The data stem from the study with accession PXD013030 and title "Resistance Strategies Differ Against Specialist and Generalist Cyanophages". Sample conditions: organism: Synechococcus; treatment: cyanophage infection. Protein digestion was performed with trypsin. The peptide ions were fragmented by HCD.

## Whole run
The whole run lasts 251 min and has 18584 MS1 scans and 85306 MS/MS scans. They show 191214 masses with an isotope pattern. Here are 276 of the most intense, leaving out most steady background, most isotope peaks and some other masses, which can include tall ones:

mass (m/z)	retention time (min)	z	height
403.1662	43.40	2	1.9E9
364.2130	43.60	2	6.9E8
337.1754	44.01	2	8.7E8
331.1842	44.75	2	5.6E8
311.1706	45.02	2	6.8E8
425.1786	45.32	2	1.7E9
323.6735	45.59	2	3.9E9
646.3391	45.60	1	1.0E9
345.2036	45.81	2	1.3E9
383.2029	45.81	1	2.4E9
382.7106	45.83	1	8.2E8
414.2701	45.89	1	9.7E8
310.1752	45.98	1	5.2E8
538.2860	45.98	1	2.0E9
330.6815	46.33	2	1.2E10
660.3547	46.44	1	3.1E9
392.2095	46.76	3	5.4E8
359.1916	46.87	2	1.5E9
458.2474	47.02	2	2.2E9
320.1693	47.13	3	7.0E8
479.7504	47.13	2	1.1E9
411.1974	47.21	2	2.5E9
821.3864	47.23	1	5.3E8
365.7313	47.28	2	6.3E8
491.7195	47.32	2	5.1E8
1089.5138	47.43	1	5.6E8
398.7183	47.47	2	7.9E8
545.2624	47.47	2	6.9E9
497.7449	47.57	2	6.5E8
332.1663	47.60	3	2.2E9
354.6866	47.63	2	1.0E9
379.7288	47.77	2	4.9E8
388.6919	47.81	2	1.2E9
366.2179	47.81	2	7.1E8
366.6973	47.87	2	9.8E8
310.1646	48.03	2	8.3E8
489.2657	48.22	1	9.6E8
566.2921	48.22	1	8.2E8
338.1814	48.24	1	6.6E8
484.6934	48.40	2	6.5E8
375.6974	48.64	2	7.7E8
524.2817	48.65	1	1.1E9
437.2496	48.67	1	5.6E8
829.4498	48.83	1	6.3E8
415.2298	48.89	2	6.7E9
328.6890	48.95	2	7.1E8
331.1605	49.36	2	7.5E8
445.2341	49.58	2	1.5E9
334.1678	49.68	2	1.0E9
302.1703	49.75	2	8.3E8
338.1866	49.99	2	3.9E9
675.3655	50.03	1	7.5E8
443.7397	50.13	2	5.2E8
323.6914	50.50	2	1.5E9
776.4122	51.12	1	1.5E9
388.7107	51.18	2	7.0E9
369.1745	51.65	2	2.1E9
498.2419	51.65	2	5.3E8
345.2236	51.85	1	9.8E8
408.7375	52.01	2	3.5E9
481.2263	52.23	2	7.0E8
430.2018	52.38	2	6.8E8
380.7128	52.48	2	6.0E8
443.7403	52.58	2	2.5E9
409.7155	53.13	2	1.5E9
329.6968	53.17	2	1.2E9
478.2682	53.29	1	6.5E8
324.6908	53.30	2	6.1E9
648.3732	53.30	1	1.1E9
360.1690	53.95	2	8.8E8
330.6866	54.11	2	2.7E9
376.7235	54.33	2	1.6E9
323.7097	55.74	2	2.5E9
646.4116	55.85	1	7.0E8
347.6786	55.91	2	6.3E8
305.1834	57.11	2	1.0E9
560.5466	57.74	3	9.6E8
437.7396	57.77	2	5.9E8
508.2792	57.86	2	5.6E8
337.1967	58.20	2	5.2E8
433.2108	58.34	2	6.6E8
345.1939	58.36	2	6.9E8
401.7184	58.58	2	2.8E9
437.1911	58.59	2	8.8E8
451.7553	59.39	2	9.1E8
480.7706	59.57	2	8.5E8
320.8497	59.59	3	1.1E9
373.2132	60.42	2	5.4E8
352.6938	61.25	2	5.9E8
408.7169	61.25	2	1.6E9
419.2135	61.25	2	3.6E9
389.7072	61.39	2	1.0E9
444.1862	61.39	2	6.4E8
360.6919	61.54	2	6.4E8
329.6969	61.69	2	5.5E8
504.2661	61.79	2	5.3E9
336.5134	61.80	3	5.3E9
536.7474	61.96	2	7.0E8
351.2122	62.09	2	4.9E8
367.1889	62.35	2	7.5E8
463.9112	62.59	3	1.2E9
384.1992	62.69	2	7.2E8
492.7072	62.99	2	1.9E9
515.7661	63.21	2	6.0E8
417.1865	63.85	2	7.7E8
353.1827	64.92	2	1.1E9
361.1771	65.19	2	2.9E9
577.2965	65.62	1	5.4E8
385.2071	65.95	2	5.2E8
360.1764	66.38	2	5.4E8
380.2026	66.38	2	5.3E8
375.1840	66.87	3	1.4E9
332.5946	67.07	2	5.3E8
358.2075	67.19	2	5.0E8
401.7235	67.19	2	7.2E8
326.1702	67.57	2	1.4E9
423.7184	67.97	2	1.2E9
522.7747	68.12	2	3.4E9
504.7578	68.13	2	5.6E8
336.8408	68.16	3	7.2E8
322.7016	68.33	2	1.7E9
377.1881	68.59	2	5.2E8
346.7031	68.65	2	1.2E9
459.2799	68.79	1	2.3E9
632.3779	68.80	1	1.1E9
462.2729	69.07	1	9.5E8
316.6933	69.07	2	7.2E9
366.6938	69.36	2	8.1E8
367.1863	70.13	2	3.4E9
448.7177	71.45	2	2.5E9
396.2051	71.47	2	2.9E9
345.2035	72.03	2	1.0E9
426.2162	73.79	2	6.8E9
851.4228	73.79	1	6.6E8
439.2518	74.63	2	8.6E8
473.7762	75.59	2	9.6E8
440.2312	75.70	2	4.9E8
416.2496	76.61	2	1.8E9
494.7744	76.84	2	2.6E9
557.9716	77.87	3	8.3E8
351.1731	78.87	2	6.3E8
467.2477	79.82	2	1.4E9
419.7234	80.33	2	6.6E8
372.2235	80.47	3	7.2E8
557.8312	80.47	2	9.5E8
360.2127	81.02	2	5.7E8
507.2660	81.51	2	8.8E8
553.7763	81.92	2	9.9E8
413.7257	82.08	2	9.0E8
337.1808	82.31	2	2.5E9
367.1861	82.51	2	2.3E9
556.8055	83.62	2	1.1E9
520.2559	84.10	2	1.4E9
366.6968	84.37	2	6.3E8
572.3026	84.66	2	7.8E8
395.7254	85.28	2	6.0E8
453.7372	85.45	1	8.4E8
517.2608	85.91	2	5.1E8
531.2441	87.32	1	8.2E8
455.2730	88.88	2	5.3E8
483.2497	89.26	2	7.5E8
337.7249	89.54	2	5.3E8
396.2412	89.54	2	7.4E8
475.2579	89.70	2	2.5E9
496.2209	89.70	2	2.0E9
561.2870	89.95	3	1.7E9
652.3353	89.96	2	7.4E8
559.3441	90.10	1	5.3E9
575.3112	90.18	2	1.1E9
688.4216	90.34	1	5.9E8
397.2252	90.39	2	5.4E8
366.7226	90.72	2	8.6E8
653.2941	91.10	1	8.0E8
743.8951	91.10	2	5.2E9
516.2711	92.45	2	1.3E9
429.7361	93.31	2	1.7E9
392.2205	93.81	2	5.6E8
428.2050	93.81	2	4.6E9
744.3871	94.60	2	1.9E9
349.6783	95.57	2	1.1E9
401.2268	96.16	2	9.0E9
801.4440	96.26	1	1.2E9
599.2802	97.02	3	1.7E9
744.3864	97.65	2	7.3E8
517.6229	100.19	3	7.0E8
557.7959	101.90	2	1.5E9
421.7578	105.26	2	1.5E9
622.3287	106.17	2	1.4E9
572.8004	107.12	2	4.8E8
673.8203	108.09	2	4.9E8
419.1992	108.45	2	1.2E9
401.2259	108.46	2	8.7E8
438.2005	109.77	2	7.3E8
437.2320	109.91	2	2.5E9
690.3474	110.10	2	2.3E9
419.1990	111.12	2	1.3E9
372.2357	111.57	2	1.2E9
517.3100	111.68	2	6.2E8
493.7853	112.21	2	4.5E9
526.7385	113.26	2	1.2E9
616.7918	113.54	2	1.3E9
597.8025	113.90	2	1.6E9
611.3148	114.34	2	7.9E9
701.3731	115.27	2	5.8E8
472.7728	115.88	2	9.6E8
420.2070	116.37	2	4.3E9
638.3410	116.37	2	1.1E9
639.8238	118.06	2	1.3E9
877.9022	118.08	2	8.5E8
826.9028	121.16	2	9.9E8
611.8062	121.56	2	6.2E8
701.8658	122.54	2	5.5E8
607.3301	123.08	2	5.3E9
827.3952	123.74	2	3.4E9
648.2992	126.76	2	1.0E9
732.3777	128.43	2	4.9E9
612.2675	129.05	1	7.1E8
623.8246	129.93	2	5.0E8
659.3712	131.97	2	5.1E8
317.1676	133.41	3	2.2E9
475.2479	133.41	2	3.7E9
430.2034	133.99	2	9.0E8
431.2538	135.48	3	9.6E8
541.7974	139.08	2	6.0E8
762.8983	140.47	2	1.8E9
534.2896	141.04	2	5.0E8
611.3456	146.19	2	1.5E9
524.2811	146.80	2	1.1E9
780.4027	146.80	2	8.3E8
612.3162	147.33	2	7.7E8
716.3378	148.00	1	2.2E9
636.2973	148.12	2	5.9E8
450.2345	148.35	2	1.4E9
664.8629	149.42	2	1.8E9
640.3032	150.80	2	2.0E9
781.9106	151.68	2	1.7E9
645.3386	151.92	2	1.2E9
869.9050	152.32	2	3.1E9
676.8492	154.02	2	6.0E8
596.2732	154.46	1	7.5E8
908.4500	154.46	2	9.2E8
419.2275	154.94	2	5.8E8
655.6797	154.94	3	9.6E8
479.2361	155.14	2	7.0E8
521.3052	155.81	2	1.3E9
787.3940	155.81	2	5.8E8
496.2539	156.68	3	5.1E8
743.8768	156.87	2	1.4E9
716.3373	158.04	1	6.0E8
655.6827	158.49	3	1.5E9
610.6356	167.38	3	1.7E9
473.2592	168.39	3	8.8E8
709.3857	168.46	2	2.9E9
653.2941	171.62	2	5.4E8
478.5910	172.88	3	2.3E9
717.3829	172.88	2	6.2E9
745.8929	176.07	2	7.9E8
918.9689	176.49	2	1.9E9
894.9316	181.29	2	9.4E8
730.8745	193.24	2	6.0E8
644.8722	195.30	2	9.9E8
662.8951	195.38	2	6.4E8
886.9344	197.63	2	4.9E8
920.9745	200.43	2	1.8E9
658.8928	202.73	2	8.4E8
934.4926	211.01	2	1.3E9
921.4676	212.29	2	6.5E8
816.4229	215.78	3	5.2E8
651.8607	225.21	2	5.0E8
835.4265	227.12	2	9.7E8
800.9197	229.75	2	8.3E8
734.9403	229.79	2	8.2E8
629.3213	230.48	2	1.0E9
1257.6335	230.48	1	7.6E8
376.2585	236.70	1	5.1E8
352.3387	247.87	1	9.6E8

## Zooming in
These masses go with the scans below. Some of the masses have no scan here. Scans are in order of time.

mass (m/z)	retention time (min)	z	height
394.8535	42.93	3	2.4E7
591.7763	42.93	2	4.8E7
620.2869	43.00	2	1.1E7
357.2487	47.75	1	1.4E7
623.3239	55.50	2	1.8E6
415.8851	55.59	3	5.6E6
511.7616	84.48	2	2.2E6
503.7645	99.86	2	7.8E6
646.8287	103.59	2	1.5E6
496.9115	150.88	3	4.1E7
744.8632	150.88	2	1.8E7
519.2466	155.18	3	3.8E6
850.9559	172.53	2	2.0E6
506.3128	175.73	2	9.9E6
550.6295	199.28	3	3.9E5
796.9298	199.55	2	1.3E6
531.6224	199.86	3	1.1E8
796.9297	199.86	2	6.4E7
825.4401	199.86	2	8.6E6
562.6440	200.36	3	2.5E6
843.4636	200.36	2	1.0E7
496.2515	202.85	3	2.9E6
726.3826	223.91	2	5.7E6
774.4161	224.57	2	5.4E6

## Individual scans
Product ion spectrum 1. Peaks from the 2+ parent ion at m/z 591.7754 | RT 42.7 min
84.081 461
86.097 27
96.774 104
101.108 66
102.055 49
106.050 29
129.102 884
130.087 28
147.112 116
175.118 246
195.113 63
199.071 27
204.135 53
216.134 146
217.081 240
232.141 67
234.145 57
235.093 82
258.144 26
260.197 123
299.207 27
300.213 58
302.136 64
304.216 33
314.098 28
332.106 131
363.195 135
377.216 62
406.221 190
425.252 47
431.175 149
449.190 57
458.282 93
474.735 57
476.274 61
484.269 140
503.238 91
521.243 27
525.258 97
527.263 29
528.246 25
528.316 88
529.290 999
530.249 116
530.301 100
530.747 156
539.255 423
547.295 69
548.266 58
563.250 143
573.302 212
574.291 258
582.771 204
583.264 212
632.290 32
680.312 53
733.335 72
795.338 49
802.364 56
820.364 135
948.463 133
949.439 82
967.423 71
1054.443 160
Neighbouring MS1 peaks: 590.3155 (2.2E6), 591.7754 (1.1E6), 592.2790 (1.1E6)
Fragment assignments:
y1	106.050
y2	235.093
y6	680.312
y7	795.338
y9	967.423
y10	1054.443
b2	216.134
b5	503.238
b6	632.290
b7	733.335
b8	820.364
b9	948.463
b9^2+	474.735
b10^2+	539.255
y2-H2O	217.081
b8-H2O	802.364
b10-H2O^2+	530.249
b10-NH3^2+	530.747
a1	101.108
p-H2O^2+	582.771
p-NH3^2+	583.264
imm K-NH3	84.081
imm E	102.055
Top hit: KSATDETSKES
Certainty: 99%

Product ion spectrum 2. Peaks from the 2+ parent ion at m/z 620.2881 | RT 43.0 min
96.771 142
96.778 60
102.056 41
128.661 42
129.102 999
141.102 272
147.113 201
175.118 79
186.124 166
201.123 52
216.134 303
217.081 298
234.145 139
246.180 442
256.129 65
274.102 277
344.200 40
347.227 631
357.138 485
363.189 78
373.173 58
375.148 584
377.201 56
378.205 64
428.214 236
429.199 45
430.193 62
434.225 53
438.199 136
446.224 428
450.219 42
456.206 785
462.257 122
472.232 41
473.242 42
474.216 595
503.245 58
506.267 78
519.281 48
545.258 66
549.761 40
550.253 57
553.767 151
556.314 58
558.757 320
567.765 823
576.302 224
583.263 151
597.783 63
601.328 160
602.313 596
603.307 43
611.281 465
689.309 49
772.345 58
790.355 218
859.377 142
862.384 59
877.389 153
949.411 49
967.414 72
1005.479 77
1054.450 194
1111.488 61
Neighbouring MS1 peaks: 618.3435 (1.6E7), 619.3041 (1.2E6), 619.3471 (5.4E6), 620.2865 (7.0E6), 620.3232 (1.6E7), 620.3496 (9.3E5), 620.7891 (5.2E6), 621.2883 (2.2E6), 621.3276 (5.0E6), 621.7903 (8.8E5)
Compared with scan 1, this peptide measures about 57.03 Da heavier. Shared peaks include scan 1's y9 and y10. Shifted by that mass, divided by the ion's charge: scan 1's b6 to 689.309, b7 to 790.355, b8 to 877.389, b9 to 1005.479, b9^2+ to 503.245.
Fragment assignments:
y3	363.189
y4	450.219
y9	967.414
y10	1054.450
b6	689.309
b7	790.355
b8	877.389
b9	1005.479
b9^2+	503.245
b10^2+	567.765
y2-H2O	217.081
y9-H2O	949.411
b2-NH3	256.129
b4-NH3	428.214
b7-H2O	772.345
b8-H2O	859.377
b8-H2O^2+	430.193
b10-H2O^2+	558.757
p-H2O^2+	611.281
internal SATD	375.148
internal ETSK	446.224
imm E	102.056
Top hit: K[+57.0215]SATDETSKES
Certainty: 65%
Other candidates: [+57.0215]-KSATDETSKES (10%)
Too few site-determining ions to place the modification firmly.

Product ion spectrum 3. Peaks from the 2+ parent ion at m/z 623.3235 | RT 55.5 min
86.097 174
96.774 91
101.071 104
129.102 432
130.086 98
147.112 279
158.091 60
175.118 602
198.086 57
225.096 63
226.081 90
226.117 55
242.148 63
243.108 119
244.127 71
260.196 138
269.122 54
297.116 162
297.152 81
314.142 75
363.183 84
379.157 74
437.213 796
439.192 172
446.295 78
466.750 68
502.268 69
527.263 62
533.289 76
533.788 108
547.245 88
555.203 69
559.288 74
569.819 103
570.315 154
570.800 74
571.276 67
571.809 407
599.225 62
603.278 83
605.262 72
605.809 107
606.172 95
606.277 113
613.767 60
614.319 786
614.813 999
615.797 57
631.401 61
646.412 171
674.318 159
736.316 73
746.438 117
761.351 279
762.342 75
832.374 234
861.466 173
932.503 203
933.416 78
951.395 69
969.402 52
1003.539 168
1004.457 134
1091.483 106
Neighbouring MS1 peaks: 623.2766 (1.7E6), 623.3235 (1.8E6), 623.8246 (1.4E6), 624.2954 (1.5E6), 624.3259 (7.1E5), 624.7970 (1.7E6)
Fragment assignments:
y1	147.112
y2	260.196
y4	446.295
y6	746.438
y7	861.466
y8	932.503
y8^2+	466.750
y9	1003.539
y9^2+	502.268
y10^2+	559.288
b2	243.108
b3	314.142
y1-H2O	129.102
y1-NH3	130.086
b2-H2O	225.096
b2-NH3	226.081
b3-NH3	297.116
a1	101.071
p-H2O^2+	614.319
p-NH3^2+	614.813
imm L/I	86.097
Top hit: QNAADDK[+57.0215]SVIK
Certainty: 70%

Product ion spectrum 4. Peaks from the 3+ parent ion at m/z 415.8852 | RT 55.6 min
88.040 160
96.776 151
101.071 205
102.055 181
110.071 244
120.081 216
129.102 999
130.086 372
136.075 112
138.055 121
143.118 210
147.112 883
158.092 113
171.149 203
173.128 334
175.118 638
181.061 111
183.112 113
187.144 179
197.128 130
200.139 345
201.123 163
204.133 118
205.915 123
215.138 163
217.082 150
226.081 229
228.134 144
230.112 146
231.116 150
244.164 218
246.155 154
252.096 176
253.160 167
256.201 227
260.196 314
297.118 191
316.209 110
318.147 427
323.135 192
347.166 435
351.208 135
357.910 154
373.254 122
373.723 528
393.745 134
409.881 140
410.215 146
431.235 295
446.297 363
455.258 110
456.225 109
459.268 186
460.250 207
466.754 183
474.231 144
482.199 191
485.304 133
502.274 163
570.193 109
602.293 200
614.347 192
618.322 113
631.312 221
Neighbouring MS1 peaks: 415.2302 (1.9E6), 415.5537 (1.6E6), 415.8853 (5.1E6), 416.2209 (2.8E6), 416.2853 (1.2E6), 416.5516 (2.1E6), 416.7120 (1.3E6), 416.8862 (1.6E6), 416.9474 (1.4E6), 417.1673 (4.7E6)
Fragment assignments:
y1	147.112
y2	260.196
y4	446.297
y5^2+	316.209
y6^2+	373.723
y7^2+	431.235
y8^2+	466.754
y9^2+	502.274
y1-H2O	129.102
y1-NH3	130.086
y4-NH3^2+	215.138
b2-NH3	226.081
b3-NH3	297.118
b5-H2O	482.199
a1	101.071
p-H2O^3+	409.881
p-NH3^3+	410.215
internal K[+57.0215]SVI	485.304
imm D	88.040
Top hit: QNAADDK[+57.0215]SVIK
Certainty: 75%

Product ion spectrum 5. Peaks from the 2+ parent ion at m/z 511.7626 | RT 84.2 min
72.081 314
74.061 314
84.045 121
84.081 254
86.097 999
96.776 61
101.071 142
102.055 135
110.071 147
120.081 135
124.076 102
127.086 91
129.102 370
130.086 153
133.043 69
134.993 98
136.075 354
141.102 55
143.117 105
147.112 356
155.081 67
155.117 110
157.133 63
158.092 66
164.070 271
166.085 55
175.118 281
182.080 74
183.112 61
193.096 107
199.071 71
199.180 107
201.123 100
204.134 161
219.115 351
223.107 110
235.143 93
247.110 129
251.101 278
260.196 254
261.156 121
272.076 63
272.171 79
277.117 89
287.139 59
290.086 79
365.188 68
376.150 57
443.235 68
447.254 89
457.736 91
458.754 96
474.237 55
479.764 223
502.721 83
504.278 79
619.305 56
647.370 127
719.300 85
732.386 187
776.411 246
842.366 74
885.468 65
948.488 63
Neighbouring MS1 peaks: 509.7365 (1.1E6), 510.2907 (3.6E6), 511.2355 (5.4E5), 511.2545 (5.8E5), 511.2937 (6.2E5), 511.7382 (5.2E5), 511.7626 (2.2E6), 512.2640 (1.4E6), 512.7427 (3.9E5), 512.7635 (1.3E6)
Fragment assignments:
y1	147.112
y2	204.134
y3	261.156
y5	447.254
y7	647.370
y8	776.411
b2	247.110
b3	376.150
y1-H2O	129.102
y1-NH3	130.086
b2-CH4SO	183.112
a2	219.115
p-CH4SO^2+	479.764
imm V	72.081
imm E-H2O	84.045
imm K-NH3	84.081
imm L/I	86.097
imm E	102.055
Top hit: M[+15.9949]VESISVGGK
Certainty: 99%

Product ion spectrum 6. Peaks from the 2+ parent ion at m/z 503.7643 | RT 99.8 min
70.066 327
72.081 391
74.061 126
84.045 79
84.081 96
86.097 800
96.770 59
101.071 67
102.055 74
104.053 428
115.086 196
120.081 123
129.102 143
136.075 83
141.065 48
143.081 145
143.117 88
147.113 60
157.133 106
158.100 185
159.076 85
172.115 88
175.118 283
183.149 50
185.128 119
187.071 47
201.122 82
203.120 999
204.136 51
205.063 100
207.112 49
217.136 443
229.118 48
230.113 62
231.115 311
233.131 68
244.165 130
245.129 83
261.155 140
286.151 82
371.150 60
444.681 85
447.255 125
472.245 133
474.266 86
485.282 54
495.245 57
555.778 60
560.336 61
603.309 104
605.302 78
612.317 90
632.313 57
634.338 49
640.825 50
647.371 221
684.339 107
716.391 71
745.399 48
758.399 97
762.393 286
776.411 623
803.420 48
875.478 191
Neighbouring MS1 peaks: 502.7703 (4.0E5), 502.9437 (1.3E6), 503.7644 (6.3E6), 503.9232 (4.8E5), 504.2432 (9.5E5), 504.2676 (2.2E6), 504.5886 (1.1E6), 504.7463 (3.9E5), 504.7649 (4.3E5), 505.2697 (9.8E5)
Compared with scan 5, this peptide measures about 16.00 Da lighter. Shared peaks include that scan's y1, y2, y3, y5, y7 and y8. Moved by the same mass: scan 5's b2 to 231.115.
Fragment assignments:
y1	147.113
y2	204.136
y3	261.155
y5	447.255
y6	560.336
y7	647.371
y8	776.411
y9	875.478
b2	231.115
y1-H2O	129.102
y8-H2O	758.399
a2	203.120
p-NH3^2+	495.245
internal SI	201.122
internal VE	229.118
imm V	72.081
imm E-H2O	84.045
imm K-NH3	84.081
imm L/I	86.097
imm E	102.055
imm M	104.053
Top hit: MVESISVGGK
Certainty: 99%

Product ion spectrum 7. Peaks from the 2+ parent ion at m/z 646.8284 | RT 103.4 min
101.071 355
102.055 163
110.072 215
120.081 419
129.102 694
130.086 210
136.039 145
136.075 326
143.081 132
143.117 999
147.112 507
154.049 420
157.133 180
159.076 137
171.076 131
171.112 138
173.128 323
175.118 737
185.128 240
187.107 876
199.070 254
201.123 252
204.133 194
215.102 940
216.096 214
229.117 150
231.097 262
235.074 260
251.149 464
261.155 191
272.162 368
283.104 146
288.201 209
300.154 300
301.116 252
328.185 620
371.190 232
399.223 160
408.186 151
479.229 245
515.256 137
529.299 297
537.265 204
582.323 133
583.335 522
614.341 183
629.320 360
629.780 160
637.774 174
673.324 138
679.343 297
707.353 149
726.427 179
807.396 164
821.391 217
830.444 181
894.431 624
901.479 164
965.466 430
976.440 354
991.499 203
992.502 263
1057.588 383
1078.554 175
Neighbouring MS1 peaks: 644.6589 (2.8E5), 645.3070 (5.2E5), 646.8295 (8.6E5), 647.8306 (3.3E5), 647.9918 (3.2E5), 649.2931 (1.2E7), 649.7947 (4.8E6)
Fragment assignments:
y1	147.112
y2	261.155
y3	408.186
y4	479.229
y6	679.343
y7	807.396
y8	894.431
y9	965.466
y10	1078.554
b2	215.102
b3	328.185
b4	399.223
y1-H2O	129.102
y1-NH3	130.086
a2	187.107
internal LAS	272.162
imm Q	101.071
Top hit: DVLASQSLAM[+15.9949]NK
Certainty: 99%

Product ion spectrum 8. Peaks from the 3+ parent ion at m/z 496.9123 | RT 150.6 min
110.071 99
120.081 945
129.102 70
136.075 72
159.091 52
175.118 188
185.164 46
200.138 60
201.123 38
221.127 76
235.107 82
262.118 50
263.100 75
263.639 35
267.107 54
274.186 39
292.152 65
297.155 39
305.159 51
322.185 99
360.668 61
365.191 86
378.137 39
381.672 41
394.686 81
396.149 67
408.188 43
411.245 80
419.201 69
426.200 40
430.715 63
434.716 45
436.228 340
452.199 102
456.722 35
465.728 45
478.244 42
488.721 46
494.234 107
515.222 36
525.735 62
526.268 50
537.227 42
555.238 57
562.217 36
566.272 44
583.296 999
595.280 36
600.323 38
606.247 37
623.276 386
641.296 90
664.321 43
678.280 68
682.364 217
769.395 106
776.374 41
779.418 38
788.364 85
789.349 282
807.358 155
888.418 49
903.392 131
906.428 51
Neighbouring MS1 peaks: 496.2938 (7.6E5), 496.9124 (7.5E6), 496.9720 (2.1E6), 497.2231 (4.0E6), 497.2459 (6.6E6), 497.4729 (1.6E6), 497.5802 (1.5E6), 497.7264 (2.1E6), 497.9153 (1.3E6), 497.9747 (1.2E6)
Fragment assignments:
y1	175.118
y2	322.185
y3	436.228
y4	583.296
y4^2+	292.152
y5	682.364
y6	769.395
b3	365.191
b4	494.234
b5	623.276
b6^2+	360.668
b7	807.358
b8	906.428
y2-NH3	305.159
y3-NH3	419.201
y4-NH3	566.272
b5-NH3	606.247
b7-H2O	789.349
b8-H2O	888.418
a2	200.138
a5	595.280
internal FN	262.118
internal HE	267.107
internal HEE-H2O	378.137
internal HEE	396.149
imm H	110.071
imm F	120.081
Top hit: NLHEEPSVFNFR
Certainty: 99%

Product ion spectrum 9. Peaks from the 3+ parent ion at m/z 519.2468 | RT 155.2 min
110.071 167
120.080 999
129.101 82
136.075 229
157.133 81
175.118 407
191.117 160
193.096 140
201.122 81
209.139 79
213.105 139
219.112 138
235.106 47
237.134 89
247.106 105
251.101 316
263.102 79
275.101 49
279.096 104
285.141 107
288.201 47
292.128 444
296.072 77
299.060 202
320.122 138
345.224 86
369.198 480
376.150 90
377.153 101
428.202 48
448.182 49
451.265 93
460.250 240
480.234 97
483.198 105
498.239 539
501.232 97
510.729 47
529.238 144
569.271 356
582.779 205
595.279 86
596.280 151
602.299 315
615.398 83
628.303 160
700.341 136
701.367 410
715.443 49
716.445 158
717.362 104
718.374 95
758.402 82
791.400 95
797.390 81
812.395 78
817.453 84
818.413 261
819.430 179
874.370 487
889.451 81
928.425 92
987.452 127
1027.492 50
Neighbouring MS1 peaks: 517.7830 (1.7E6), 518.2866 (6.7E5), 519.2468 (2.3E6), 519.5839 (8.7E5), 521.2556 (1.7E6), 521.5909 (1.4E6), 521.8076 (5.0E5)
Fragment assignments: no assignments
Top hit: none found

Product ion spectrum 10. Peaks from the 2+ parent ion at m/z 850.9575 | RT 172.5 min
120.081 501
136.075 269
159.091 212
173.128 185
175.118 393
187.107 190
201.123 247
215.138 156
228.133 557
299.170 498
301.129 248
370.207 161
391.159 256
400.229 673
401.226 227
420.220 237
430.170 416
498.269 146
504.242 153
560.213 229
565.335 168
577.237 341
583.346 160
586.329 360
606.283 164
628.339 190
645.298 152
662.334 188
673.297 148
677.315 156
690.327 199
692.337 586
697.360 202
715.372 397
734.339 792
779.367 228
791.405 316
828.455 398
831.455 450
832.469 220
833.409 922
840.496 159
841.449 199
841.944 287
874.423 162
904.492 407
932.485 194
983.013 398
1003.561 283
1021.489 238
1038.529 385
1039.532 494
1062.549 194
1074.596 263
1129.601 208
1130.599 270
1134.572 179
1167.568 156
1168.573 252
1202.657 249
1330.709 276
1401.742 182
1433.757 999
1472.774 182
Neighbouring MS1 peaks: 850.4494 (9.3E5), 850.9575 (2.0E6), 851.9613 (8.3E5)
Fragment assignments:
y1	175.118
y6	692.337
y7	791.405
y8	904.492
y9	1003.561
y10	1074.596
y11	1202.657
y13	1330.709
y14	1401.742
y15	1472.774
b2	228.133
b3	299.170
b4	370.207
b6	498.269
b8	697.360
y8-CH4SO	840.496
y12-H2O^2+	628.339
p-H2O^2+	841.449
p-NH3^2+	841.944
Top hit: VQAAGAQAVLVGEALM[+15.9949]R with an M+1 precursor
Certainty: 99%

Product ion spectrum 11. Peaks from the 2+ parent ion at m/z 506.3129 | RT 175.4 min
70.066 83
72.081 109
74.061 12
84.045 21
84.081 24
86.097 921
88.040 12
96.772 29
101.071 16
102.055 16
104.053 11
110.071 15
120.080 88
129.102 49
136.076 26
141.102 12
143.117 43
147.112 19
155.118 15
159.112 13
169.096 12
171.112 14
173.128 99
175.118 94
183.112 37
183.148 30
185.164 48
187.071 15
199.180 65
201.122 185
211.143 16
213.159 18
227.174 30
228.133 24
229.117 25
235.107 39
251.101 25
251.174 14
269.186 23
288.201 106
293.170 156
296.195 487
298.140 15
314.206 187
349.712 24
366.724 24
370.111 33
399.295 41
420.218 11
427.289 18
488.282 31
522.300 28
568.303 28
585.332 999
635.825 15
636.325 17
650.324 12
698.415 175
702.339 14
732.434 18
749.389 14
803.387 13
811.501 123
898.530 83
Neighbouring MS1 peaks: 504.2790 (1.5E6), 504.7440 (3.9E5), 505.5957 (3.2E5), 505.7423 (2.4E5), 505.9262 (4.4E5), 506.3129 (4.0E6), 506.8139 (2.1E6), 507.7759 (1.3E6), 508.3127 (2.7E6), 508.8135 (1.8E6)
Fragment assignments:
y1	175.118
y2	288.201
y4	488.282
y5	585.332
y5^2+	293.170
y6	698.415
y6^2+	349.712
y7	811.501
b2	201.122
b3	314.206
b4	427.289
y5-NH3	568.303
b2-H2O	183.112
b3-H2O	296.195
a2	173.128
a4	399.295
internal LP-CO	183.148
internal LL-CO	199.180
internal LP	211.143
internal LL	227.174
internal PEA	298.140
imm P	70.066
imm E-H2O	84.045
imm L/I	86.097
imm E	102.055
Top hit: SLLLPEALR
Certainty: 95%

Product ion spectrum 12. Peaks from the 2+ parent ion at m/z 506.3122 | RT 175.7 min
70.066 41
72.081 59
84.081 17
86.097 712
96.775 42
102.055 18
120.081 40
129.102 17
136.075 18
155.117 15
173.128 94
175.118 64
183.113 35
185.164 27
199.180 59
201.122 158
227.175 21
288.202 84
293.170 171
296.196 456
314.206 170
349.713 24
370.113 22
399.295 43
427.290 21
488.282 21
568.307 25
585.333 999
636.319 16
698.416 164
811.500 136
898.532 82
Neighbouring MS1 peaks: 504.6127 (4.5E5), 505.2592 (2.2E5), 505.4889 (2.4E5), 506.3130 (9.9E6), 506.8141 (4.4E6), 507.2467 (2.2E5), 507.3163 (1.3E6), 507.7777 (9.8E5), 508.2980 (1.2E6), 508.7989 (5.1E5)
The same precursor as scan 11 and at about the same time. Shared peaks include scan 11's y1, y2, y4, y5, y5^2+, y6, y6^2+ and y7.
Fragment assignments:
y1	175.118
y2	288.202
y4	488.282
y5	585.333
y5^2+	293.170
y6	698.416
y6^2+	349.713
y7	811.500
b2	201.122
b3	314.206
b4	427.290
y5-NH3	568.307
b2-H2O	183.113
b3-H2O	296.196
a2	173.128
a4	399.295
internal LL-CO	199.180
internal LL	227.175
imm P	70.066
imm L/I	86.097
imm E	102.055
Top hit: SLLLPEALR
Certainty: 95%

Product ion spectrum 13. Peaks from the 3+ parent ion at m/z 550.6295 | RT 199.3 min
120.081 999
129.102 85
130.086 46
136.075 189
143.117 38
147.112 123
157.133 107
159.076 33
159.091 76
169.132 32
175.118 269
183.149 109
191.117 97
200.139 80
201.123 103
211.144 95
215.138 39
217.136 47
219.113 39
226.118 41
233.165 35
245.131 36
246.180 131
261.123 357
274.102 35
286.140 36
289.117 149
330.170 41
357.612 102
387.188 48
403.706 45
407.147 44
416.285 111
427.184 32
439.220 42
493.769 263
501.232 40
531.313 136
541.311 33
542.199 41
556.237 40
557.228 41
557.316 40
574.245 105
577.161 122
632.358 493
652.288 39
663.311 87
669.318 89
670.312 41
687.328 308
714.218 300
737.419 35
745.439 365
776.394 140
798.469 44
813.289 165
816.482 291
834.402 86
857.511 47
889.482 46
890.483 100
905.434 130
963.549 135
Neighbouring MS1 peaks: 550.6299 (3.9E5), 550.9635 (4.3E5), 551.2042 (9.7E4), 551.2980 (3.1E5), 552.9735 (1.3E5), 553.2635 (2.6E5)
Fragment assignments:
y1	147.112
y2	246.180
y4	416.285
y5	531.313
y6	632.358
y7	745.439
y8	816.482
y9	963.549
b5	574.245
b6	687.328
b7	834.402
b8	905.434
y1-H2O	129.102
y1-NH3	130.086
y8-H2O	798.469
b2-NH3	226.118
b5-H2O	556.237
b6-H2O	669.318
internal FA-CO	191.117
internal TL	215.138
internal FA	219.113
internal TDG	274.102
internal DGI	286.140
internal LTDG	387.188
imm F	120.081
Top hit: GK[+57.0215]DDTLFALTDGIVK
Certainty: 40%
Other candidates: [+57.0215]-GKDDTLFALTDGIVK (25%)
Too few site-determining ions to place the modification firmly.

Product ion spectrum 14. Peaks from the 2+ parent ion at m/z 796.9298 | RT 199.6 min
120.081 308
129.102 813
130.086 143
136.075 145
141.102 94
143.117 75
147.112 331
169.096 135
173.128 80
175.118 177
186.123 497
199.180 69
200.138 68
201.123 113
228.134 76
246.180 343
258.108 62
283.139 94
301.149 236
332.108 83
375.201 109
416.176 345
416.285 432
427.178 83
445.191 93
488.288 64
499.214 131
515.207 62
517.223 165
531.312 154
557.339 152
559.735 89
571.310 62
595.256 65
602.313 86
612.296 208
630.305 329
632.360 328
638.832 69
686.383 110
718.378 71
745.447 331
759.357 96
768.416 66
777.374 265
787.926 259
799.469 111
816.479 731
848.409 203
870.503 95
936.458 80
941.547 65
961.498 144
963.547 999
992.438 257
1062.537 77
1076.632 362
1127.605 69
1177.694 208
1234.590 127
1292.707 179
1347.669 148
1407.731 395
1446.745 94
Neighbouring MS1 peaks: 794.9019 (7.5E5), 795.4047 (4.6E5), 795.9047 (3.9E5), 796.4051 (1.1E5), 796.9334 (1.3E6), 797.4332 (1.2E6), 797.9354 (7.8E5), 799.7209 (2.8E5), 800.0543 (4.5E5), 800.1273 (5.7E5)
Fragment assignments:
y1	147.112
y2	246.180
y4	416.285
y5	531.312
y6	632.360
y7	745.447
y8	816.479
y9	963.547
y10	1076.632
y12	1292.707
y13	1407.731
y14^2+	768.416
b2	186.123
b3	301.149
b4	416.176
b5	517.223
b6	630.305
b7	777.374
b8	848.409
b9	961.498
b10	1062.537
b12	1234.590
b13	1347.669
b14	1446.745
y1-H2O	129.102
y1-NH3	130.086
b2-NH3	169.096
b3-H2O	283.139
b5-H2O	499.214
b6-H2O	612.296
a6	602.313
p-H2O^2+	787.926
internal DDT	332.108
internal DDTL	445.191
imm F	120.081
Top hit: GKDDTLFALTDGIVK
Certainty: 99%

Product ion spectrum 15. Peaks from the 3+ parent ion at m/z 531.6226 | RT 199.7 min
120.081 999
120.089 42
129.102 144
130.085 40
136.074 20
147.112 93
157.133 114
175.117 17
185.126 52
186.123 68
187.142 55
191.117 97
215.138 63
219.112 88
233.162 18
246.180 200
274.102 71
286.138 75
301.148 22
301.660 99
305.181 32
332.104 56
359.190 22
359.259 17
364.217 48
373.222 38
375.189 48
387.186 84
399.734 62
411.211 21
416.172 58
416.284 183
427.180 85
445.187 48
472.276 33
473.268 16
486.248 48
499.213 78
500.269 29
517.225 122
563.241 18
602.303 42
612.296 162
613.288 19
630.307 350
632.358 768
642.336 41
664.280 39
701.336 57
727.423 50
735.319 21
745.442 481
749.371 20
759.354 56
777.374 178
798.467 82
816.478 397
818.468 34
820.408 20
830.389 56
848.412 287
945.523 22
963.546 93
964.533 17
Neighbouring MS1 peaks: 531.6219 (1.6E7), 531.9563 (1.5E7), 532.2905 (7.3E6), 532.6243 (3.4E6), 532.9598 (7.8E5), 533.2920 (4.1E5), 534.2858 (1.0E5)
Same neutral mass as scan 14, in a different charge state and at about the same time. Shared peaks include that scan's b8, y1, y2, y4, y6, y7, y8 and y9.
Fragment assignments:
y1	147.112
y2	246.180
y4	416.284
y6	632.358
y7	745.442
y7^2+	373.222
y8	816.478
y9	963.546
b2	186.123
b3	301.148
b4	416.172
b5	517.225
b6	630.307
b7	777.374
b8	848.412
y1-H2O	129.102
y1-NH3	130.085
y7-H2O^2+	364.217
y8-H2O	798.467
y8-H2O^2+	399.734
y9-H2O^2+	473.268
b5-H2O	499.213
b6-H2O	612.296
internal AL-CO	157.133
internal AL	185.126
internal TL-CO	187.142
internal FA-CO	191.117
internal TL	215.138
internal FA	219.112
internal TDG	274.102
internal DGI	286.138
internal LTDG	387.186
imm F	120.081
Top hit: GKDDTLFALTDGIVK
Certainty: 99%

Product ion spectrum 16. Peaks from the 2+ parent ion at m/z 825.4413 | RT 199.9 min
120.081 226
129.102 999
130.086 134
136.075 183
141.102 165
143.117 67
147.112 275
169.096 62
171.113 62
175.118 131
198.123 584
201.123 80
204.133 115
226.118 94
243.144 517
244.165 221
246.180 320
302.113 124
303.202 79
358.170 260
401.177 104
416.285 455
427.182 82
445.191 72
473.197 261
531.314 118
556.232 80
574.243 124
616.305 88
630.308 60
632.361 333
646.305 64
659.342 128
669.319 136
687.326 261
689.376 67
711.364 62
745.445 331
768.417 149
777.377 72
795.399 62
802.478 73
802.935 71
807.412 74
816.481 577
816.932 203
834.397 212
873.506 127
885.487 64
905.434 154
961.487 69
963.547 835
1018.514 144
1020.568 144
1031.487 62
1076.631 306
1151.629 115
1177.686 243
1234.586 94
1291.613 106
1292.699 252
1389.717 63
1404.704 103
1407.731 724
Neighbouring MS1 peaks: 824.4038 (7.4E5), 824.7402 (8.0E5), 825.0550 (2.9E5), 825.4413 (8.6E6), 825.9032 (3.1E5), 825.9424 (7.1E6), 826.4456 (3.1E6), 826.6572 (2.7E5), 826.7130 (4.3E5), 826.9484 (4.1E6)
Relative to scan 15, this peptide measures about 57.02 Da heavier. Shared peaks include scan 15's y1, y2, y4, y6, y7, y8 and y9. Moved by the same mass: scan 15's b2 to 243.144, b3 to 358.170, b4 to 473.197, b5 to 574.243, b6 to 687.326.
Fragment assignments:
y1	147.112
y2	246.180
y4	416.285
y5	531.314
y6	632.361
y7	745.445
y8	816.481
y9	963.547
y10	1076.631
y11	1177.686
y12	1292.699
y13	1407.731
y14^2+	768.417
b2	243.144
b3	358.170
b4	473.197
b5	574.243
b6	687.326
b7	834.397
b8	905.434
b9	1018.514
b11	1234.586
b12	1291.613
b12^2+	646.305
b13	1404.704
y1-H2O	129.102
y1-NH3	130.086
y13-H2O	1389.717
b2-NH3	226.118
b5-H2O	556.232
b6-H2O	669.319
p-NH3^2+	816.932
internal GI-CO	143.117
internal GI	171.113
internal DDTL	445.191
imm F	120.081
Top hit: [+57.0215]-GKDDTLFALTDGIVK
Certainty: 70%
Other candidates: GK[+57.0215]DDTLFALTDGIVK (15%)
Too few site-determining ions to place the modification firmly.

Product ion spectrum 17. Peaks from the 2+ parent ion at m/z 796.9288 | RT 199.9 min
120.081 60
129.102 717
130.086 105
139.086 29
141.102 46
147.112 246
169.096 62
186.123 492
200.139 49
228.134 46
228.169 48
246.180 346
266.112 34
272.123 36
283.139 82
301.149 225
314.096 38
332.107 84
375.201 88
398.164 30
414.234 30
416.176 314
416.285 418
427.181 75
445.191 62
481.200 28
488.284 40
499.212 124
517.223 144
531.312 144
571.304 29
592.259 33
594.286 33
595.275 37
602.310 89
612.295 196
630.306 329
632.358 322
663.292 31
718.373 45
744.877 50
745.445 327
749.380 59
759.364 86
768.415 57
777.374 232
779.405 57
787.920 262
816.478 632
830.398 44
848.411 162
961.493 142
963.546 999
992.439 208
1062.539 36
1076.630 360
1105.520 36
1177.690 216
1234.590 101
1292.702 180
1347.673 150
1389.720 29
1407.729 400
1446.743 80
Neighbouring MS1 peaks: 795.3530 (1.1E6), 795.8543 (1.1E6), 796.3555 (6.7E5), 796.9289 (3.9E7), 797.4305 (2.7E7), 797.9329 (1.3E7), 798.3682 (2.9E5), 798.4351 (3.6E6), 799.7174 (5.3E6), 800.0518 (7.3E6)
The same precursor as scan 14 and at about the same time. Shared peaks include scan 14's y6, y7, y8, y9, y10, y12, y13 and y14^2+.
Fragment assignments:
y1	147.112
y2	246.180
y4	416.285
y5	531.312
y6	632.358
y7	745.445
y8	816.478
y9	963.546
y10	1076.630
y12	1292.702
y13	1407.729
y14^2+	768.415
b2	186.123
b3	301.149
b4	416.176
b5	517.223
b6	630.306
b7	777.374
b8	848.411
b9	961.493
b10	1062.539
b12	1234.590
b13	1347.673
b14	1446.743
y1-H2O	129.102
y1-NH3	130.086
y2-H2O	228.169
y13-H2O	1389.720
b2-NH3	169.096
b3-H2O	283.139
b4-H2O	398.164
b5-H2O	499.212
b6-H2O	612.295
b7-H2O	759.364
b8-H2O	830.398
a6	602.310
a7	749.380
p-H2O^2+	787.920
internal DDT-H2O	314.096
internal DDT	332.107
internal DDTL	445.191
imm F	120.081
Top hit: GKDDTLFALTDGIVK
Certainty: 99%

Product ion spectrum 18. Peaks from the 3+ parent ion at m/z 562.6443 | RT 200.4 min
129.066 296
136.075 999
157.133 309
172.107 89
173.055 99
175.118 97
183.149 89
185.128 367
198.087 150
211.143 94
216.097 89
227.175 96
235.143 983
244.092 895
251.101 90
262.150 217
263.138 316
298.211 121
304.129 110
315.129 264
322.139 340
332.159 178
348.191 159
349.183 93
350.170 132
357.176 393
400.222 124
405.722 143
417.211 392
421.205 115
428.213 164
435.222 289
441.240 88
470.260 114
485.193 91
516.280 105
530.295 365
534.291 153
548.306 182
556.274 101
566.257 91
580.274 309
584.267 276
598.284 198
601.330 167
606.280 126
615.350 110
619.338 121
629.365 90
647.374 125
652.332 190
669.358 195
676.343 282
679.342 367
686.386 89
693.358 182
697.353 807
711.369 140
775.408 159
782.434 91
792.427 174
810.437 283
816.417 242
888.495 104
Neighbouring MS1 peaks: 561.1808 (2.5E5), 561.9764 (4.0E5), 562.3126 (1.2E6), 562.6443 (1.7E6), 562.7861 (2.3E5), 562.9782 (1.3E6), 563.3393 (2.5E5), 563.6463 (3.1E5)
Fragment assignments:
y1	175.118
y6	676.343
y7	775.408
y8	888.495
b8	697.353
b8-H2O	679.342
Top hit: VQAAGAQAVLVGEALMR with an M+2 precursor
Certainty: 70%

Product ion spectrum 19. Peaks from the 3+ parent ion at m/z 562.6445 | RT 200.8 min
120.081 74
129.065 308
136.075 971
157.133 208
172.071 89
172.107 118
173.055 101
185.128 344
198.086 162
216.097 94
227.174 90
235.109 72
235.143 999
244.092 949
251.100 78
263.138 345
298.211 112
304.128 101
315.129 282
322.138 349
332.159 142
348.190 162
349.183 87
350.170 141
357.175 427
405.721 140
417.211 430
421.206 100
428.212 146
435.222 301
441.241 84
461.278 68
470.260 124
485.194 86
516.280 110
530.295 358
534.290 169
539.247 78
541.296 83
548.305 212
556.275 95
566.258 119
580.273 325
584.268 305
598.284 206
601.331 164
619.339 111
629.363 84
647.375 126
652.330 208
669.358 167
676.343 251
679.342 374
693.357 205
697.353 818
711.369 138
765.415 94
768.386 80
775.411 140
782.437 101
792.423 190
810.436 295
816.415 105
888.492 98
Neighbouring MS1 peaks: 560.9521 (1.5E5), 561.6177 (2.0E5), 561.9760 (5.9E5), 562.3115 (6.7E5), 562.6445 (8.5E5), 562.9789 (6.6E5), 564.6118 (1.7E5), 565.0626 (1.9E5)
Fragment assignments:
y6	676.343
y7	775.411
y8	888.492
y12^2+	629.363
b8	697.353
b8-H2O	679.342
Top hit: VQAAGAQAVLVGEALMR with an M+2 precursor
Certainty: 55%

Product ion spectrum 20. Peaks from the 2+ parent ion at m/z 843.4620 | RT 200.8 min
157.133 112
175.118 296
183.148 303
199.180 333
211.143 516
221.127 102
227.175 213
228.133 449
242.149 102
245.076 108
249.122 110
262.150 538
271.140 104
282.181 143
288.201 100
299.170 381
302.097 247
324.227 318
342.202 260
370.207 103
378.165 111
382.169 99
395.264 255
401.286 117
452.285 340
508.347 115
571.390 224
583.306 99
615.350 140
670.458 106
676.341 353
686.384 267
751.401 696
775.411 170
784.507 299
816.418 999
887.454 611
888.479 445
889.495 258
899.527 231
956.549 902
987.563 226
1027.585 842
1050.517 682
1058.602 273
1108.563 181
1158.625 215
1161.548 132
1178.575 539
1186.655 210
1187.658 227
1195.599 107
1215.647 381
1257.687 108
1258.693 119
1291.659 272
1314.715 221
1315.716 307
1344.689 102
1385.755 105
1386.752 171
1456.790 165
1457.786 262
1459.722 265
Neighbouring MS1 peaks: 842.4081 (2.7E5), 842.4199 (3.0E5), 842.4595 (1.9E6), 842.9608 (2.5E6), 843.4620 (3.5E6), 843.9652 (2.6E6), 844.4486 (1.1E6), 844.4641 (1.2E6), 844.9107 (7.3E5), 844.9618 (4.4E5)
Fragment assignments:
y1	175.118
y6	676.341
y7	775.411
y9	987.563
y10	1058.602
y11	1186.655
y12	1257.687
y13	1314.715
y14	1385.755
y15	1456.790
b2	228.133
b3	299.170
b4	370.207
y11 isotope	1187.658
y12 isotope	1258.693
y13 isotope	1315.716
y14 isotope	1386.752
y15 isotope	1457.786
Top hit: VQAAGAQAVLVGEALMR with an M+2 precursor
Certainty: 99%

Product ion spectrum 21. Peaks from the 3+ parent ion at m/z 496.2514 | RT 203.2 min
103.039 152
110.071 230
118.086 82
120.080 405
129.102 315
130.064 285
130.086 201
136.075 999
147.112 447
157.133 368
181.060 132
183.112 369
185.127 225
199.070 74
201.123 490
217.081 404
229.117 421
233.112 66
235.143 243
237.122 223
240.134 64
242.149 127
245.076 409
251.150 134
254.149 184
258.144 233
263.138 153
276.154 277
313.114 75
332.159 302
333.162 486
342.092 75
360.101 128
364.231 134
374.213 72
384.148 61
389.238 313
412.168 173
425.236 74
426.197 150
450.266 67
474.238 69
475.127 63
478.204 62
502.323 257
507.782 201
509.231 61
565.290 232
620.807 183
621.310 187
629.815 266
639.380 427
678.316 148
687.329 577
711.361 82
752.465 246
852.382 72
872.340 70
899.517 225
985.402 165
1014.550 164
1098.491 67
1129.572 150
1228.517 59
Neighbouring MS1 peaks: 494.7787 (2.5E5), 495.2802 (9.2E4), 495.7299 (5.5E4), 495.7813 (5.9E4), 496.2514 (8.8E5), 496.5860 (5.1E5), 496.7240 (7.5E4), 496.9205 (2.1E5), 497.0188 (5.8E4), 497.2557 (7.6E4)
Fragment assignments:
y1	147.112
y2	276.154
y3	389.238
y4	502.323
y5	639.380
y6	752.465
y7	899.517
y7^2+	450.266
y8	1014.550
y8^2+	507.782
y9	1129.572
y9^2+	565.290
y10^2+	629.815
y11^2+	687.329
b2	229.117
b8	985.402
b9	1098.491
y1-H2O	129.102
y1-NH3	130.086
y2-H2O	258.144
y10-H2O^2+	620.807
y10-NH3^2+	621.310
y11-H2O^2+	678.316
a2	201.123
internal DE-CO	217.081
internal DE	245.076
internal LH	251.150
internal DED-H2O	342.092
internal DED	360.101
internal LHI	364.231
internal DEDD	475.127
imm H	110.071
imm F	120.080
Top hit: LDEDDFLHIIEK
Certainty: 99%

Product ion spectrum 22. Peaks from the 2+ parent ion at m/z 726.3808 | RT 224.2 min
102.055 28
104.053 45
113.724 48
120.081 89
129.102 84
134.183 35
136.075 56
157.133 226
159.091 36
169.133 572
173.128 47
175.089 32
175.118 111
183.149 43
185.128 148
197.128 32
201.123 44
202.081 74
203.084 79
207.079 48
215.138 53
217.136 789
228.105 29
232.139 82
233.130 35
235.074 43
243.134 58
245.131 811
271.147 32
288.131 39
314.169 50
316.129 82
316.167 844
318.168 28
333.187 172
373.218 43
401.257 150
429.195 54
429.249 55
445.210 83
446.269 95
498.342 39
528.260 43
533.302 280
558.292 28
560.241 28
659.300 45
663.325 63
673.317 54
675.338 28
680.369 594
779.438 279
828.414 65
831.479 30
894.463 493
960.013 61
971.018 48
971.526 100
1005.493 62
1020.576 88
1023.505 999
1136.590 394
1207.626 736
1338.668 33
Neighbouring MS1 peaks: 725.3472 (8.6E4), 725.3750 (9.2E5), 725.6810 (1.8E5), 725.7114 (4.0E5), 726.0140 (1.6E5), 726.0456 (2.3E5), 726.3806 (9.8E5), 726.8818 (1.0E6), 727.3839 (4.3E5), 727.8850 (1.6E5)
Fragment assignments:
y1	175.118
y2	232.139
y3	333.187
y4	446.269
y5	533.302
y6	680.369
y7	779.438
y8	894.463
y9	1023.505
y10	1136.590
y11	1207.626
y12	1338.668
b2	245.131
b3	316.167
b4	429.249
b5	558.292
b6	673.317
y9-H2O	1005.493
a2	217.136
a4	401.257
internal AI-CO	157.133
internal SI-CO	173.128
internal MA-CO	175.089
internal AI	185.128
internal IT-H2O	197.128
internal SI	201.123
internal MA	203.084
internal IT	215.138
internal IE	243.134
internal AIE	314.169
internal AIED	429.195
internal MAIE	445.210
imm E	102.055
imm M	104.053
imm F	120.081
Top hit: LMAIEDVFSITGR
Certainty: 99%

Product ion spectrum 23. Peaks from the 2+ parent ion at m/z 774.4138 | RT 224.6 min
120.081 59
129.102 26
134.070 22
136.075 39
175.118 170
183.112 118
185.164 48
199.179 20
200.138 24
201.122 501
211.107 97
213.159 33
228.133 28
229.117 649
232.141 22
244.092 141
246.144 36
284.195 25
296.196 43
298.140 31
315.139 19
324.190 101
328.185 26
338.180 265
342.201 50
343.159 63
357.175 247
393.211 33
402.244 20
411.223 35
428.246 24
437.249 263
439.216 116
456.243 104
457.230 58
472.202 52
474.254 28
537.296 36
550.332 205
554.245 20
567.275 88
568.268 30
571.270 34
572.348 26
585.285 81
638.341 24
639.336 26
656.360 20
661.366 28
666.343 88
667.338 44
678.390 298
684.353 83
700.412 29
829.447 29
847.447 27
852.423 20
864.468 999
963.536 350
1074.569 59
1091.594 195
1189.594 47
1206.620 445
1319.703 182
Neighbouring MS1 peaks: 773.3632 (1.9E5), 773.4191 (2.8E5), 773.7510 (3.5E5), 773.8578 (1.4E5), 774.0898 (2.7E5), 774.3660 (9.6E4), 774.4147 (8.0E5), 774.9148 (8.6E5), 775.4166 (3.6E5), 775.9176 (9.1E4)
Fragment assignments: no assignments
Top hit: no confident match

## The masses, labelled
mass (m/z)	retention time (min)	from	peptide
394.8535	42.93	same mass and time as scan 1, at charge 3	KSATDETSKES
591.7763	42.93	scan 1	KSATDETSKES
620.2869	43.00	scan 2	K[+57.0215]SATDETSKES (uncertain)
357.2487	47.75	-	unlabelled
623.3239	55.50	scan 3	QNAADDK[+57.0215]SVIK (uncertain)
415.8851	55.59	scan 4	QNAADDK[+57.0215]SVIK (uncertain)
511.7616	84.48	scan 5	M[+15.9949]VESISVGGK
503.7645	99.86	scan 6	MVESISVGGK
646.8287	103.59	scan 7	DVLASQSLAM[+15.9949]NK
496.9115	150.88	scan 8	NLHEEPSVFNFR
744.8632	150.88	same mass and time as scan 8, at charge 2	NLHEEPSVFNFR
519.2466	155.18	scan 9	unlabelled
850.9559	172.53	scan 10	VQAAGAQAVLVGEALM[+15.9949]R with an M+1 precursor
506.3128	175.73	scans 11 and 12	SLLLPEALR
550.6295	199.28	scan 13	GK[+57.0215]DDTLFALTDGIVK (only a guess)
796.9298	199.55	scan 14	GKDDTLFALTDGIVK
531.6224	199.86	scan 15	GKDDTLFALTDGIVK
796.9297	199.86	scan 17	GKDDTLFALTDGIVK
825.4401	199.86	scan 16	[+57.0215]-GKDDTLFALTDGIVK (site uncertain)
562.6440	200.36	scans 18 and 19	VQAAGAQAVLVGEALMR with an M+2 precursor (uncertain)
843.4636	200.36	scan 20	VQAAGAQAVLVGEALMR with an M+2 precursor
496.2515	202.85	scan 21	LDEDDFLHIIEK
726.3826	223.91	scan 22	LMAIEDVFSITGR
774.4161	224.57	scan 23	unlabelled